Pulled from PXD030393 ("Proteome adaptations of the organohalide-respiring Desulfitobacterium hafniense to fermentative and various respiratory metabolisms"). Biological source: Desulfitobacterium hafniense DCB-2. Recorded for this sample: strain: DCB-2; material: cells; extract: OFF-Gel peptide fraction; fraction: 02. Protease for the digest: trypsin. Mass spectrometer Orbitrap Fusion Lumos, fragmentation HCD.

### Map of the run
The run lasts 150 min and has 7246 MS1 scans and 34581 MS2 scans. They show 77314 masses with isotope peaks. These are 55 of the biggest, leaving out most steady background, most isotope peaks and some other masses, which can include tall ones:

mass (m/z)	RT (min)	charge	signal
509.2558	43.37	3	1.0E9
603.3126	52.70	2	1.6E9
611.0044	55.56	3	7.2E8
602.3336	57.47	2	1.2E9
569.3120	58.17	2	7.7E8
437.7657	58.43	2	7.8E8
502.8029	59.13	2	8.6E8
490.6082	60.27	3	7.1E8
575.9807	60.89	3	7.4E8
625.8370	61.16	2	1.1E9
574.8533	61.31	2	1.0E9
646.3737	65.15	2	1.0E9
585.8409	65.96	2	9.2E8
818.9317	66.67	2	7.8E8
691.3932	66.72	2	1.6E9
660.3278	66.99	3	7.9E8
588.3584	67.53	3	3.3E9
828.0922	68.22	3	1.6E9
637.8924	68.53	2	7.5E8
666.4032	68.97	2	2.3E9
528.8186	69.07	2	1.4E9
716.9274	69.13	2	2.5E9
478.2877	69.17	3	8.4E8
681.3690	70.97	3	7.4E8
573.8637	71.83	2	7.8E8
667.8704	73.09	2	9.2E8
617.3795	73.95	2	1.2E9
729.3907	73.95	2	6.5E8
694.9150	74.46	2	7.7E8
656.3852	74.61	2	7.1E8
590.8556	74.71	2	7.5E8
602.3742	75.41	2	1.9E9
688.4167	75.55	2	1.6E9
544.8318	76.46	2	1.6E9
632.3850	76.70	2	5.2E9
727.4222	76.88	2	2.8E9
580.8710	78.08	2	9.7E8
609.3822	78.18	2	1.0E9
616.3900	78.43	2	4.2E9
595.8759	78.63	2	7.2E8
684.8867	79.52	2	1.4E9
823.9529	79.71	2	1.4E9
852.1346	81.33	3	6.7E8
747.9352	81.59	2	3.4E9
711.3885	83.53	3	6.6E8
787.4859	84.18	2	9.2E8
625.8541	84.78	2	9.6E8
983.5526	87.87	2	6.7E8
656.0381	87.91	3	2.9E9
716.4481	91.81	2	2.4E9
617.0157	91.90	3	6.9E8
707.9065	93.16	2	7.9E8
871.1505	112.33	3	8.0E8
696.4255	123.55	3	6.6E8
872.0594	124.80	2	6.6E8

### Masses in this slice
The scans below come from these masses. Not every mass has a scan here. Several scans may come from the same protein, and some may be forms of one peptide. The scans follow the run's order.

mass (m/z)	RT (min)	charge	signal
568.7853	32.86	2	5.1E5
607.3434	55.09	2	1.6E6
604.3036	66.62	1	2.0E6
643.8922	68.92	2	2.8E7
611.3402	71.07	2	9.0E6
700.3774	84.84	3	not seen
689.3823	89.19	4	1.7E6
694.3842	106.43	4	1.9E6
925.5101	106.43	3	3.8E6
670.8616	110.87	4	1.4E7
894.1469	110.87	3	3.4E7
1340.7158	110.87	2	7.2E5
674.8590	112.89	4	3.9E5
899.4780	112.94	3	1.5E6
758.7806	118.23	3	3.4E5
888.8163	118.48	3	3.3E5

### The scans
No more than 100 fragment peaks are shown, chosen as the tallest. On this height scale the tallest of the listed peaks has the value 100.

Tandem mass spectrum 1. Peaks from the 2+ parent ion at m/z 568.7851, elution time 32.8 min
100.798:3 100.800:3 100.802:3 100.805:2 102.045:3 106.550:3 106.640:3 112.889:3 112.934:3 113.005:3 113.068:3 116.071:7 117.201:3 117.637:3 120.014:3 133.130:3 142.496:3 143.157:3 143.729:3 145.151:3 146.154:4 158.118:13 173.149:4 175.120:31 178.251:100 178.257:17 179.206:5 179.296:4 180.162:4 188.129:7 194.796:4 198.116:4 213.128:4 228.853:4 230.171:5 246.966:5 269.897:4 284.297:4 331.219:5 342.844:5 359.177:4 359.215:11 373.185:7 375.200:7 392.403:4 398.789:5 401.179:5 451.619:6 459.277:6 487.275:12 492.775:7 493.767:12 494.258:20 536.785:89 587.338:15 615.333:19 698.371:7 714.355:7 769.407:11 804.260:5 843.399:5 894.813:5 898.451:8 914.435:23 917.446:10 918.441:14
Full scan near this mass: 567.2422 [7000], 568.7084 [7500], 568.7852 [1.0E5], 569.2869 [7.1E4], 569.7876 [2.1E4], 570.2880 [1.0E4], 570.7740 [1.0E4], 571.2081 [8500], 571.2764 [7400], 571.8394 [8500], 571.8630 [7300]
What it could be: {"[TMT6plex]-EQQM[Oxidation]AER": "30%"}
Annotation: 536.785 = precursor-CH4SO++; 175.120 = y1; 615.333 = b3; 587.338 = a3; 487.275 = b2; 359.215 = b1; 769.407 = b5-CH4SO; 898.451 = b6-CH4SO; 698.371 = b4-CH4SO; 714.355 = y6-CH4SO; 375.200 = y3; 459.277 = a2; 230.171 = tag ion; 331.219 = a1

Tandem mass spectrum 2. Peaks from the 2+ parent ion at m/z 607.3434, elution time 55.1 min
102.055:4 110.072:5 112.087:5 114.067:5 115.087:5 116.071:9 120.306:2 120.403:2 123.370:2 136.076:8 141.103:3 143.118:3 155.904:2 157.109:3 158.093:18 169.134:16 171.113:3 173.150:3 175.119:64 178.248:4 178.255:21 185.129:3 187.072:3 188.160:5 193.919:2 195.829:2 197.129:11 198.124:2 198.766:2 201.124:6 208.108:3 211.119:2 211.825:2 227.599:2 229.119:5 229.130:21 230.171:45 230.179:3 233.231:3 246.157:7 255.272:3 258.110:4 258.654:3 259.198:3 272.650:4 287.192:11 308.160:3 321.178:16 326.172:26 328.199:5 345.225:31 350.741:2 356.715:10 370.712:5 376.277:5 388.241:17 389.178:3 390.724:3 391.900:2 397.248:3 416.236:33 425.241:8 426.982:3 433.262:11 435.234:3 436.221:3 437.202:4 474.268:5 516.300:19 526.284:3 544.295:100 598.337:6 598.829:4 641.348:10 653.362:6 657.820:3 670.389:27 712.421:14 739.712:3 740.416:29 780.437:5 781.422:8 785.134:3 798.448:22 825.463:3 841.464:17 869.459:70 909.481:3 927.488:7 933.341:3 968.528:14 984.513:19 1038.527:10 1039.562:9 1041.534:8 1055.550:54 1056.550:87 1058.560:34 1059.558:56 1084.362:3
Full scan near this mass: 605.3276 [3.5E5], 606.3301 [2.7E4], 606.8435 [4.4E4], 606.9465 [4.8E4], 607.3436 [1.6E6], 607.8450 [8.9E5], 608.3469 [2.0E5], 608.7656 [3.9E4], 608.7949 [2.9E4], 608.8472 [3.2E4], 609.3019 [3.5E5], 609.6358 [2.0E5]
What it could be: {"[TMT6plex]-GEQPVEVAR": "99%"}
Annotation: 544.295 = b3; 869.459 = b6; 175.119 = y1; 230.171 = tag ion; 416.236 = b2; 345.225 = y3; 740.416 = b5; 670.389 = y6; 326.172 = int. PVE; 798.448 = y7; 229.130 = y2-NH3; 516.300 = a3; 158.093 = y1-NH3; 841.464 = a6; 388.241 = a2; 169.134 = int. PV-CO; 712.421 = a5; 968.528 = b7; 197.129 = int. PV; 287.192 = b1; 641.348 = b4; 1039.562 = b8; 781.422 = y7-NH3; 425.241 = int. PVEV; 246.157 = y2; 927.488 = y8; 653.362 = y6-NH3; 201.124 = int. VE-CO; 598.337 = precursor-H2O++; 229.119 = int. VE; 112.087 = imm R-NH3; 474.268 = y4; 328.199 = y3-NH3; 780.437 = y7-H2O; 598.829 = precursor-NH3++; 258.110 = int. EQ; 102.055 = imm E; 157.109 = y1-H2O; 308.160 = int. PVE-H2O; 259.198 = a1; 909.481 = y8-H2O; 526.284 = b3-H2O; 390.724 = y7-H2O++; 143.118 = int. VA-CO; 171.113 = int. VA

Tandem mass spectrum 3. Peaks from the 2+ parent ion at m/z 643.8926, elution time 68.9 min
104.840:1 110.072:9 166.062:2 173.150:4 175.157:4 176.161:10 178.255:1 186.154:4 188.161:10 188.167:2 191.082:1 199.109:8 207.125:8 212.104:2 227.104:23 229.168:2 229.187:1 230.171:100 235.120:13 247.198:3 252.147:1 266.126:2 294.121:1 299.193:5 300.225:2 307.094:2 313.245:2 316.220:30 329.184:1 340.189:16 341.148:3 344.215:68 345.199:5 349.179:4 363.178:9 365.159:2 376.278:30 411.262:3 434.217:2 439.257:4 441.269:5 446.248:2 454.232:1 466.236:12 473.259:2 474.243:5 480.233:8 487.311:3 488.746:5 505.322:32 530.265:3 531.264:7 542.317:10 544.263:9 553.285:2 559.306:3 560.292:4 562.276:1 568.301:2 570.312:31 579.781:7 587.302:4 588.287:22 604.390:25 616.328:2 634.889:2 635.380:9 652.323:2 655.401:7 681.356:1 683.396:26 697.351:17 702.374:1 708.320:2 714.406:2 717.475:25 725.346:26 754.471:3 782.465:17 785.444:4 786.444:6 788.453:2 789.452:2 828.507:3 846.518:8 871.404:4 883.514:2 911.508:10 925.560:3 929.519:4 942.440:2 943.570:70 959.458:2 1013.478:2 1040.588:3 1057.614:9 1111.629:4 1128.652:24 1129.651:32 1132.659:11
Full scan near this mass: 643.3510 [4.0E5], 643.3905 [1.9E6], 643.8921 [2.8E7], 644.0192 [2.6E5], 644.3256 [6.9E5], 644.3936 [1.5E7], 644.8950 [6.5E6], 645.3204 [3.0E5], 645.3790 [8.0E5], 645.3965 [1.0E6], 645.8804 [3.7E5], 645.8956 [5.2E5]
What it could be: {"[TMT6plex]-NPELVEK[TMT6plex]": "99%"}
Annotation: 230.171 = tag ion; 943.570 = y6; 344.215 = b1; 505.322 = y2; 570.312 = b3; 316.220 = a1; 376.278 = y1; 683.396 = b4; 604.390 = y3; 717.475 = y4; 227.104 = int. PE; 782.465 = b5; 340.189 = int. PEL; 911.508 = b6; 542.317 = a3; 635.380 = precursor-NH3++; 199.109 = int. PE-CO; 846.518 = y5; 655.401 = a4; 441.269 = b2; 439.257 = int. PELV; 487.311 = y2-H2O; 828.507 = y5-H2O; 754.471 = a5; 925.560 = y6-H2O; 568.301 = int. PELVE; 634.889 = precursor-H2O++; 553.285 = b3-NH3; 883.514 = a6

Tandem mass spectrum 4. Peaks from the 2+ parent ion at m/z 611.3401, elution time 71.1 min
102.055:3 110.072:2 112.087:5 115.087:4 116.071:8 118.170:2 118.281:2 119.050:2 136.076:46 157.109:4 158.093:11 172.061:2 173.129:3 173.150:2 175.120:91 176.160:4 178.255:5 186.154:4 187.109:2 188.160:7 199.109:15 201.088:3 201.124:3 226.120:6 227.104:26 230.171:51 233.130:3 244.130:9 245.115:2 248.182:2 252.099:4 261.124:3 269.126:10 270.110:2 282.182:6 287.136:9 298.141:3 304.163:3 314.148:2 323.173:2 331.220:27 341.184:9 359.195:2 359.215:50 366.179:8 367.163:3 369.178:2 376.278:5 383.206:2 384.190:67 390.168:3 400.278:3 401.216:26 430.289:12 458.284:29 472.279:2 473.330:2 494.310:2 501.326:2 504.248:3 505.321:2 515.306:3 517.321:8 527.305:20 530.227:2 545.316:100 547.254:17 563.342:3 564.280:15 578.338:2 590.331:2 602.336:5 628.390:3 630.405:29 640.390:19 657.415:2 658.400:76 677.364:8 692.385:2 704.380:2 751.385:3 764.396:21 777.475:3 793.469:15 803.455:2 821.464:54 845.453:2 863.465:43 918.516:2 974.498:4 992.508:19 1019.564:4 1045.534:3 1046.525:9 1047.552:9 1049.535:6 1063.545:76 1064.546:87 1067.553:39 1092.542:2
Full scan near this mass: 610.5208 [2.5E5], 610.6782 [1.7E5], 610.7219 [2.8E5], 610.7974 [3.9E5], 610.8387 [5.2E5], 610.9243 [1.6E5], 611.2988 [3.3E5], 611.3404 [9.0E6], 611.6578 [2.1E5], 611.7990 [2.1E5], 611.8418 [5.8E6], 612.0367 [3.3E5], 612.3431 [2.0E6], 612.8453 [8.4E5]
What it could be: {"[TMT6plex]-Q[Deamidated]VSIYPER": "99%"}
Annotation: 545.316 = b3; 175.120 = y1; 658.400 = b4; 384.190 = y3-NH3; 821.464 = b5; 230.171 = tag ion; 359.215 = b1; 136.076 = imm Y; 863.465 = y7; 458.284 = b2; 630.405 = a4; 331.220 = a1; 227.104 = int. PE; 401.216 = y3; 764.396 = y6; 527.305 = b3-H2O; 640.390 = b4-H2O; 547.254 = y4-NH3; 793.469 = a5; 564.280 = y4; 199.109 = int. PE-CO; 430.289 = a2; 158.093 = y1-NH3; 1047.552 = b7; 287.136 = y2-NH3; 517.321 = a3; 677.364 = y5; 602.336 = precursor-H2O++; 112.087 = imm R-NH3; 1019.564 = a7; 157.109 = y1-H2O; 304.163 = y2; 102.055 = imm E; 201.124 = int. SI; 261.124 = int. YP; 173.129 = int. SI-CO; 390.168 = int. YPE; 233.130 = int. YP-CO; 187.109 = int. VS; 845.453 = y7-H2O; 918.516 = b6; 383.206 = y3-H2O; 803.455 = b5-H2O

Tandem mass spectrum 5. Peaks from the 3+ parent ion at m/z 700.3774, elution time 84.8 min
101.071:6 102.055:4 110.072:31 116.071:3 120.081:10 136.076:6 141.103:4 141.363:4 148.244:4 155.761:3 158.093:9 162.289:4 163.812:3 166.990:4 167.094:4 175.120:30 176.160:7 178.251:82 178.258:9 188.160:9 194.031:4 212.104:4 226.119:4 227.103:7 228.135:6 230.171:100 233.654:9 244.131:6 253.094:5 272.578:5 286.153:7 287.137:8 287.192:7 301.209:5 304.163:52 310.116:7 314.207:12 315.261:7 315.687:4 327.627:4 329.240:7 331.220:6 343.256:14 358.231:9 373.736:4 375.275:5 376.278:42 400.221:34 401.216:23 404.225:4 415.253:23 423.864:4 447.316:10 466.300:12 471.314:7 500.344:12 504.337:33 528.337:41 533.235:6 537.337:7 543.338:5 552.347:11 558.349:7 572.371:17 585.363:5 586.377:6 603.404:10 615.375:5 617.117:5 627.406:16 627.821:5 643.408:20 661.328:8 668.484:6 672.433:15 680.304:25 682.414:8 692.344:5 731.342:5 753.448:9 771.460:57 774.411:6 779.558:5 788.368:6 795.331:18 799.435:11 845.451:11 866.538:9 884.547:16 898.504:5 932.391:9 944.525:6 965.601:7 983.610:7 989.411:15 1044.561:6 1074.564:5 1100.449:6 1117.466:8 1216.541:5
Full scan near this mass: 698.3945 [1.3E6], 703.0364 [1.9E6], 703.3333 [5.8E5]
What it could be: {"[TMT6plex]-VHAFDVQEVALQETQR": "99%"}
Annotation: 230.171 = tag ion; 400.221 = b5++; 110.072 = imm H; 175.120 = y1; 466.300 = b2; 799.435 = b5; 845.451 = y7; 120.081 = imm F; 233.654 = b2++; 158.093 = y1-NH3; 661.328 = y5; 286.153 = y2-NH3; 537.337 = b3; 329.240 = b1; 101.071 = imm Q; 774.411 = y6; 944.525 = y8; 898.504 = b6; 404.225 = y3; 102.055 = imm E

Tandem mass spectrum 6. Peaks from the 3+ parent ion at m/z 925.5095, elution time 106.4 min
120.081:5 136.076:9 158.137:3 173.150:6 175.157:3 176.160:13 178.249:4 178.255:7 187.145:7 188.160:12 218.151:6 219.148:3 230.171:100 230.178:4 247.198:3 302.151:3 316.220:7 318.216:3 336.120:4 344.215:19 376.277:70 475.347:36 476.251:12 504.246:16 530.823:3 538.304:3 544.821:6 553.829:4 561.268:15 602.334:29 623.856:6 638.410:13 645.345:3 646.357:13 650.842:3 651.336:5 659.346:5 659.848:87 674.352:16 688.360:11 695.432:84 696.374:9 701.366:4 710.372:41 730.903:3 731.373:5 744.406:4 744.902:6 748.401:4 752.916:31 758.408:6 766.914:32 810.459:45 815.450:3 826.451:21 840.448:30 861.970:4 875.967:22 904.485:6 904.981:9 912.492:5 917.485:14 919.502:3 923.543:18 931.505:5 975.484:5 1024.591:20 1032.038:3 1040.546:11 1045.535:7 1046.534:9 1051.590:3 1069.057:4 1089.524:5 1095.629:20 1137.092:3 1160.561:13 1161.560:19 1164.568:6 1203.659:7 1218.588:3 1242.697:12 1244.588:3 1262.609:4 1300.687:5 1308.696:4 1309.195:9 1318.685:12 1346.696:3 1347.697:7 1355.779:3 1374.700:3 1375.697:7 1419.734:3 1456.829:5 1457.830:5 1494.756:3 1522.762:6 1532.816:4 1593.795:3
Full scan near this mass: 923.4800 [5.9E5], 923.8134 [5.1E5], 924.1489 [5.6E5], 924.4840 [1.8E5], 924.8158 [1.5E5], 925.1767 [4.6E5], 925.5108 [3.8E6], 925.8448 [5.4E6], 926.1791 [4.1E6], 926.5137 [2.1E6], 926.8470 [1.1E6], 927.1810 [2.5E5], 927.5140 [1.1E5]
What it could be: {"[TMT6plex]-NC[Carbamidomethyl]GLGK[TMT6plex]DDTLFATIDGYVK[TMT6plex]": "99%"}
Annotation: 230.171 = tag ion; 659.848 = b8++; 695.432 = y4; 376.277 = y1; 810.459 = y5; 710.372 = b9++; 475.347 = y2; 766.914 = b10++; 840.448 = b11++; 602.334 = b7++; 875.967 = b12++; 1024.591 = y7; 1095.629 = y8; 344.215 = b1; 923.543 = y6; 674.352 = b4; 504.246 = b2; 561.268 = b3; 917.485 = b13-H2O++; 646.357 = a4; 638.410 = y3; 476.251 = a2; 1242.697 = y9; 1318.685 = b8; 1040.546 = b15++; 136.076 = imm Y; 316.220 = a1; 1203.659 = b7; 544.821 = b6++; 651.336 = b8-NH3++; 1457.830 = y11 isotope; 731.373 = b5; 120.081 = imm F; 1456.829 = y11; 1300.687 = b8-H2O; 1069.057 = b16++; 336.120 = int. DGY; 701.366 = b9-H2O++; 1532.816 = b10; 1032.038 = b15-NH3++; 645.345 = int. GK[TMT6plex]DD; 919.502 = precursor-H2O+++; 1355.779 = y10; 1419.734 = b9; 650.842 = b8-H2O++

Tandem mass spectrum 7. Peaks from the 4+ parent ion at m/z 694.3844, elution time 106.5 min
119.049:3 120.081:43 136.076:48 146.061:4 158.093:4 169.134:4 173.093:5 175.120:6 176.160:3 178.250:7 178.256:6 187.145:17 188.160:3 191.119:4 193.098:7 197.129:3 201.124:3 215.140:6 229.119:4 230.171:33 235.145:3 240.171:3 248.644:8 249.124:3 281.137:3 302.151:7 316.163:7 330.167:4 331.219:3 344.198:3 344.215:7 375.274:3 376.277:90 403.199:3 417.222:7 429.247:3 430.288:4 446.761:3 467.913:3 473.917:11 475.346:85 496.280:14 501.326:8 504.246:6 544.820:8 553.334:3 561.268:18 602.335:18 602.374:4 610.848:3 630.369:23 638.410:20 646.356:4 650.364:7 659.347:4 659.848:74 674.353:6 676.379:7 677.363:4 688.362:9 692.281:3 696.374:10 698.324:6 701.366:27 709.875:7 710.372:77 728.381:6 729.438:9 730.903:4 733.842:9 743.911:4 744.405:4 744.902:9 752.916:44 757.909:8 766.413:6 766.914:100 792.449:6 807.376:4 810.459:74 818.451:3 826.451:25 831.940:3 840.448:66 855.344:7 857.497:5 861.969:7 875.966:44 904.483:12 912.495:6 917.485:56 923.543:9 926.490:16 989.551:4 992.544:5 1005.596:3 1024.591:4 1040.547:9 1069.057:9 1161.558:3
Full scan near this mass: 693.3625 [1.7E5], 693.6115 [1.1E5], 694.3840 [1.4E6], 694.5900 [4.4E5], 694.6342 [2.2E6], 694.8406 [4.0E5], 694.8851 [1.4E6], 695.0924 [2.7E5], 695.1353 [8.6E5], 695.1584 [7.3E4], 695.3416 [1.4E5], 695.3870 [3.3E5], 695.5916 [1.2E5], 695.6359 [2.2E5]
The same neutral mass as scan 6, in a different charge state and at about the same time. Recurring here: that scan's b15++, b16++, y1, y2, y3, y5, y6 and y7.
What it could be: {"[TMT6plex]-NC[Carbamidomethyl]GLGK[TMT6plex]DDTLFATIDGYVK[TMT6plex]": "99%"}
Annotation: 766.914 = b10++; 376.277 = y1; 475.346 = y2; 710.372 = b9++; 810.459 = y5; 659.848 = b8++; 840.448 = b11++; 917.485 = b13-H2O++; 136.076 = imm Y; 875.966 = b12++; 120.081 = imm F; 230.171 = tag ion; 701.366 = b9-H2O++; 638.410 = y3; 561.268 = b3; 602.335 = b7++; 187.145 = int. TL-CO; 926.490 = b13++; 923.543 = y6; 1040.547 = b15++; 1069.057 = b16++; 757.909 = b10-H2O++; 544.820 = b6++; 344.215 = b1; 674.353 = b4; 215.140 = int. TL; 792.449 = y5-H2O; 504.246 = b2; 173.093 = int. AT; 330.167 = int. DTL; 1024.591 = y7; 646.356 = a4; 229.119 = int. ID; 197.129 = int. TL-H2O; 201.124 = int. ID-CO; 831.940 = b11-NH3++

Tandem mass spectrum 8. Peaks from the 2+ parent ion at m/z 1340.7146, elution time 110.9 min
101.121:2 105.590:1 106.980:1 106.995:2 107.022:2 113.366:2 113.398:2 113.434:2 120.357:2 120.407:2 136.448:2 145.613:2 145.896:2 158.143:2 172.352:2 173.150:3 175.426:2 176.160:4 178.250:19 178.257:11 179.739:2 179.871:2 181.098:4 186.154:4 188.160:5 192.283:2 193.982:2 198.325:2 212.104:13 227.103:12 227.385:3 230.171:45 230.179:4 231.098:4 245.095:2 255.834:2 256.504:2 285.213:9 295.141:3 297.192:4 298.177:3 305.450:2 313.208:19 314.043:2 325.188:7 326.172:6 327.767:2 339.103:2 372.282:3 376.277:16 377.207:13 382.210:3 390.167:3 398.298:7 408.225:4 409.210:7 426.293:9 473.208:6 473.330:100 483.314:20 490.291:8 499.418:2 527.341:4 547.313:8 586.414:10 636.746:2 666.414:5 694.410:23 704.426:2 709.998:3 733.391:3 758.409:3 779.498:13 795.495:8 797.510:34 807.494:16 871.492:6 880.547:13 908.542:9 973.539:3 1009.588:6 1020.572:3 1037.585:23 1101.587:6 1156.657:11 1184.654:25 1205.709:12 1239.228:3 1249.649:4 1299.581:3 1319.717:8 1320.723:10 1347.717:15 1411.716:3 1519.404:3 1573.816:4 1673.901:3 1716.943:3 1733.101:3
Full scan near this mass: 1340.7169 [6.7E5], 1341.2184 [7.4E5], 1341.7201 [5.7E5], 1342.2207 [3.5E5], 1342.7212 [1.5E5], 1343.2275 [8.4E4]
What it could be: {"[TMT6plex]-M[Oxidation]LGPNITEFYPEVM[Oxidation]PNLPK[TMT6plex]": "99%"}
Annotation: 473.330 = y2; 230.171 = tag ion; 797.510 = y5; 1184.654 = b9-CH4SO; 694.410 = b5-CH4SO; 1037.585 = b8-CH4SO; 483.314 = b3-CH4SO; 807.494 = b6-CH4SO; 376.277 = y1; 1347.717 = b10-CH4SO; 377.207 = b1; 880.547 = y6-CH4SO; 1205.709 = y9-CH4SO; 586.414 = y3; 426.293 = b2-CH4SO; 908.542 = b7-CH4SO; 490.291 = b2; 547.313 = b3; 325.188 = int. PNI; 326.172 = int. PEV; 473.208 = int. PEVM[Oxidation]; 871.492 = b6; 1101.587 = b8; 1573.816 = b12-CH4SO; 1411.716 = b10; 758.409 = b5; 382.210 = int. LGPN; 390.167 = int. YPE

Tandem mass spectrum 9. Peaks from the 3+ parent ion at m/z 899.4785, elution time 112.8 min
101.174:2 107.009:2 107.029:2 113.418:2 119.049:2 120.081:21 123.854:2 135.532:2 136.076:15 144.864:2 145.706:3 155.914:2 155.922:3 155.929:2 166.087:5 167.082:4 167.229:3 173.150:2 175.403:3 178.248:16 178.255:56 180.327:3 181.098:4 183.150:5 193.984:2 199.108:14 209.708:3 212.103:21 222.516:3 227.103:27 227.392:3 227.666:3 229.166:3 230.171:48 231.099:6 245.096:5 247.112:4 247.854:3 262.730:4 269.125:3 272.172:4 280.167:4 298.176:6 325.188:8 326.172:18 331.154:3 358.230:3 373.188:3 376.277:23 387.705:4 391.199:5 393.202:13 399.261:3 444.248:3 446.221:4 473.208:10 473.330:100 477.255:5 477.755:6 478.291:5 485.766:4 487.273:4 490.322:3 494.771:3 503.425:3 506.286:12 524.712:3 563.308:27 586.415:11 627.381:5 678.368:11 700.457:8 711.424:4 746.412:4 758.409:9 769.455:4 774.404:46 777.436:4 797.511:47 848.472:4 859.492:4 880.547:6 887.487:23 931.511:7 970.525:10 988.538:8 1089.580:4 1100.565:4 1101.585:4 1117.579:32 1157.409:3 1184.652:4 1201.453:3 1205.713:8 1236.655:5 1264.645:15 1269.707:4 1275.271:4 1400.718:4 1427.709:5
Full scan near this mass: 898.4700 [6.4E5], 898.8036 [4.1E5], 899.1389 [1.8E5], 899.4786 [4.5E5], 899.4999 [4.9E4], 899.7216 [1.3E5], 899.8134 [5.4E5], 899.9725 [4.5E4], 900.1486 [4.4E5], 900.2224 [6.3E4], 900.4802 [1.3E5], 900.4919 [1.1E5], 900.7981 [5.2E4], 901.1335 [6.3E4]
Relative to scan 8, the neutral mass is about 16.00 Da heavier. Shared peaks include scan 8's y1, y2, y3 and y5. Shifted by that mass: scan 8's b1 to 393.202, b2 to 506.286, b3 to 563.308, b5 to 774.404, b6 to 887.487.
What it could be: {"[TMT6plex]-M[Dioxidation]LGPNITEFYPEVM[Oxidation]PNLPK[TMT6plex]": "85%", "[TMT6plex]-M[Dioxidation]LGPNITEFYP[Oxidation]EVMPNLPK[TMT6plex]": "5%"}
Positional isomers that this scan does not fully resolve.
Annotation (top candidate): 473.330 = y2; 230.171 = tag ion; 797.511 = y5; 774.404 = b5; 1117.579 = b8; 563.308 = b3; 227.103 = int. PE; 376.277 = y1; 887.487 = b6; 212.103 = int. PN; 120.081 = imm F; 326.172 = int. PEV; 136.076 = imm Y; 1264.645 = b9; 199.108 = int. PE-CO; 393.202 = b1; 506.286 = b2; 586.415 = y3; 473.208 = int. PEVM[Oxidation]; 970.525 = b7-H2O; 988.538 = b7; 325.188 = int. PNI; 700.457 = y4; 1205.713 = y9-CH4SO; 880.547 = y6-CH4SO; 231.099 = int. TE; 1236.655 = a9; 1427.709 = b10; 245.096 = int. M[Oxidation]P; 478.291 = a2; 746.412 = a5; 859.492 = a6; 1269.707 = y9; 1089.580 = a8; 247.112 = int. VM[Oxidation]; 399.261 = y5++; 269.125 = int. GPN

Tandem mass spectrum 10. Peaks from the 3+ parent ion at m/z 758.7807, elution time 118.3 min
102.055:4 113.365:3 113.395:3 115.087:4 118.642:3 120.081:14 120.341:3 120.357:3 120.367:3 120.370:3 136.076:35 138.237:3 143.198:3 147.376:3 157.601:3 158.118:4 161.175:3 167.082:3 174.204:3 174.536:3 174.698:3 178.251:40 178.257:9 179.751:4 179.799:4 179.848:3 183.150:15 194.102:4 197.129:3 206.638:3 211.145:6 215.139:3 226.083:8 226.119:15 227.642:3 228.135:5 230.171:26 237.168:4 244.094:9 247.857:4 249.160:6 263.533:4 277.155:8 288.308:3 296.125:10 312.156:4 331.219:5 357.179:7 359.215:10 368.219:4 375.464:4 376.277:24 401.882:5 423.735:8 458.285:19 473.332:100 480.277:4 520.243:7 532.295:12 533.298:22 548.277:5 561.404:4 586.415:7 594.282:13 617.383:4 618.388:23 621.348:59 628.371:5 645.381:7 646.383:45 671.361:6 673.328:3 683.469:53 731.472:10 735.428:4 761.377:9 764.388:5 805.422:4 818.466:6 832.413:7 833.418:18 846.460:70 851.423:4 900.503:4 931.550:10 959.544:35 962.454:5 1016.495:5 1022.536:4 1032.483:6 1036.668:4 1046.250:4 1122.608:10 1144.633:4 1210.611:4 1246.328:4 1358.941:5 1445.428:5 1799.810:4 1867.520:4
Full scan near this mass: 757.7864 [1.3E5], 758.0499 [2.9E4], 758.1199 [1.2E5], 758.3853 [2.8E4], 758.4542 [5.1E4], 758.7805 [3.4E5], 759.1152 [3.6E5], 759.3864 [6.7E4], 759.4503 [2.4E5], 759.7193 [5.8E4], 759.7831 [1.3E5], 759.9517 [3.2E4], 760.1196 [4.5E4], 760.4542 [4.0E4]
What it could be: {"[TMT6plex]-EVYPQIYLNEIPLPK[TMT6plex]": "99%"}
Annotation: 473.332 = y2; 846.460 = b5; 621.348 = b3; 683.469 = y4; 959.544 = b6; 136.076 = imm Y; 230.171 = tag ion; 376.277 = y1; 458.285 = b2; 183.150 = int. IP-CO; 226.119 = int. PQ; 931.550 = a6; 1122.608 = b7; 359.215 = b1; 244.094 = int. NE; 226.083 = int. NE-H2O; 277.155 = int. IY; 520.243 = int. YLNE; 586.415 = y3; 357.179 = int. LNE; 249.160 = int. IY-CO; 818.466 = a5; 211.145 = int. IP; 331.219 = a1; 228.135 = int. LN; 237.168 = y2++; 102.055 = imm E

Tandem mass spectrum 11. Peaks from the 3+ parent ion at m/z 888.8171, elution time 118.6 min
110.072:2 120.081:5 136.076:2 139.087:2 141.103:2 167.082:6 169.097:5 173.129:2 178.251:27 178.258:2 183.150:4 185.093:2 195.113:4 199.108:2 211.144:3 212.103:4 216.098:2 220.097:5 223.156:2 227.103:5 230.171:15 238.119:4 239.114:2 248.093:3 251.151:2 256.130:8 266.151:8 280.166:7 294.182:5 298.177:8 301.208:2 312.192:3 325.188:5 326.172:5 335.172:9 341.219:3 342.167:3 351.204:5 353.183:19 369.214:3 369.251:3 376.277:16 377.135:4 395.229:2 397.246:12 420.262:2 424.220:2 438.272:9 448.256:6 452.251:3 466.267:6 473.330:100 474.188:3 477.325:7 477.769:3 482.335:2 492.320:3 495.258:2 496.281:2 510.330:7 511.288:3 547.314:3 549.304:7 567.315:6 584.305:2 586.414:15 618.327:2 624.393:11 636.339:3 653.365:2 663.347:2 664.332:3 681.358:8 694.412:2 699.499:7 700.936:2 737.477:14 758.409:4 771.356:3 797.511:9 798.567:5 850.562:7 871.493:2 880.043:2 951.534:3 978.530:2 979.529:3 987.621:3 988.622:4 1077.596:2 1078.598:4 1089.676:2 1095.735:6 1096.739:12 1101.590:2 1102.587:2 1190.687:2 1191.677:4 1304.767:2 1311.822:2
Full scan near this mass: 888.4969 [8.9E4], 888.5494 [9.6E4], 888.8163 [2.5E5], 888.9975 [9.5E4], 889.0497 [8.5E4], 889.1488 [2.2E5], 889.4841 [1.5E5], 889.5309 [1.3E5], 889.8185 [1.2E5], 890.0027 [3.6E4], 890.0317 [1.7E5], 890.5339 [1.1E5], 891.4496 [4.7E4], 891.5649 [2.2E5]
Against scan 8, this peptide measures about 15.99 Da lighter. Shared peaks include scan 8's b3, b5, b6, b8, y1, y2, y3 and y5.
What it could be: {"[TMT6plex]-M[Oxidation]LGPNITEFYPEVMPNLPK[TMT6plex]": "90%"}
Annotation: 473.330 = y2; 376.277 = y1; 230.171 = tag ion; 586.414 = y3; 797.511 = y5; 120.081 = imm F; 325.188 = int. PNI; 326.172 = int. PEV; 758.409 = b5; 547.314 = b3; 871.493 = b6; 1102.587 = b8 isotope; 1101.590 = b8; 694.412 = b5-CH4SO; 136.076 = imm Y

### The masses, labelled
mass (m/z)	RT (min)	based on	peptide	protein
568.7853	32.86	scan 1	[TMT6plex]-EQQM[Oxidation]AER (only a guess)	Putative rRNA methylase (B8FQ42), if the peptide is right
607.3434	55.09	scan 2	[TMT6plex]-GEQPVEVAR	hisA
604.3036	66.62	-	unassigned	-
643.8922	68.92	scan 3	[TMT6plex]-NPELVEK[TMT6plex]	hisA
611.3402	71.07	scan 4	[TMT6plex]-Q[Deamidated]VSIYPER	rpmA
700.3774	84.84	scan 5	[TMT6plex]-VHAFDVQEVALQETQR	Putative rRNA methylase (B8FQ42)
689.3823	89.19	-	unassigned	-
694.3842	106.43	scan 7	[TMT6plex]-NC[Carbamidomethyl]GLGK[TMT6plex]DDTLFATIDGYVK[TMT6plex]	rpmA
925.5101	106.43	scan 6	[TMT6plex]-NC[Carbamidomethyl]GLGK[TMT6plex]DDTLFATIDGYVK[TMT6plex]	rpmA
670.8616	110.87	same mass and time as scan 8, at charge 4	[TMT6plex]-M[Oxidation]LGPNITEFYPEVM[Oxidation]PNLPK[TMT6plex]	4Fe-4S ferredoxin iron-sulfur binding domain protein (B8FRK2)
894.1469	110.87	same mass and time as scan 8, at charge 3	[TMT6plex]-M[Oxidation]LGPNITEFYPEVM[Oxidation]PNLPK[TMT6plex]	4Fe-4S ferredoxin iron-sulfur binding domain protein (B8FRK2)
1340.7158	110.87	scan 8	[TMT6plex]-M[Oxidation]LGPNITEFYPEVM[Oxidation]PNLPK[TMT6plex]	4Fe-4S ferredoxin iron-sulfur binding domain protein (B8FRK2)
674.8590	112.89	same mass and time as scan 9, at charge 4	[TMT6plex]-M[Dioxidation]LGPNITEFYPEVM[Oxidation]PNLPK[TMT6plex] (site uncertain)	4Fe-4S ferredoxin iron-sulfur binding domain protein (B8FRK2)
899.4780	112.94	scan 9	[TMT6plex]-M[Dioxidation]LGPNITEFYPEVM[Oxidation]PNLPK[TMT6plex] (site uncertain)	4Fe-4S ferredoxin iron-sulfur binding domain protein (B8FRK2)
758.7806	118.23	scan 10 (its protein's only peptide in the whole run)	[TMT6plex]-EVYPQIYLNEIPLPK[TMT6plex]	Beta-lactamase domain protein (B8FZL7) (rests on one peptide)
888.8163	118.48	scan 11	[TMT6plex]-M[Oxidation]LGPNITEFYPEVMPNLPK[TMT6plex]	4Fe-4S ferredoxin iron-sulfur binding domain protein (B8FRK2)

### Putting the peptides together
- Scans 2 and 3: 2 peptides of 1-(5-phosphoribosyl)-5-[(5-phosphoribosylamino)methylideneamino] imidazole-4-carboxamide isomerase (hisA, B8FP23). These scans cover residues 31-39 and 111-117 of its 250 residues.
- Scans 4, 6 and 7: 2 peptides of Large ribosomal subunit protein bL27 (rpmA, B8FUS1). These scans cover residues 58-76 and 86-93 of its 98 residues.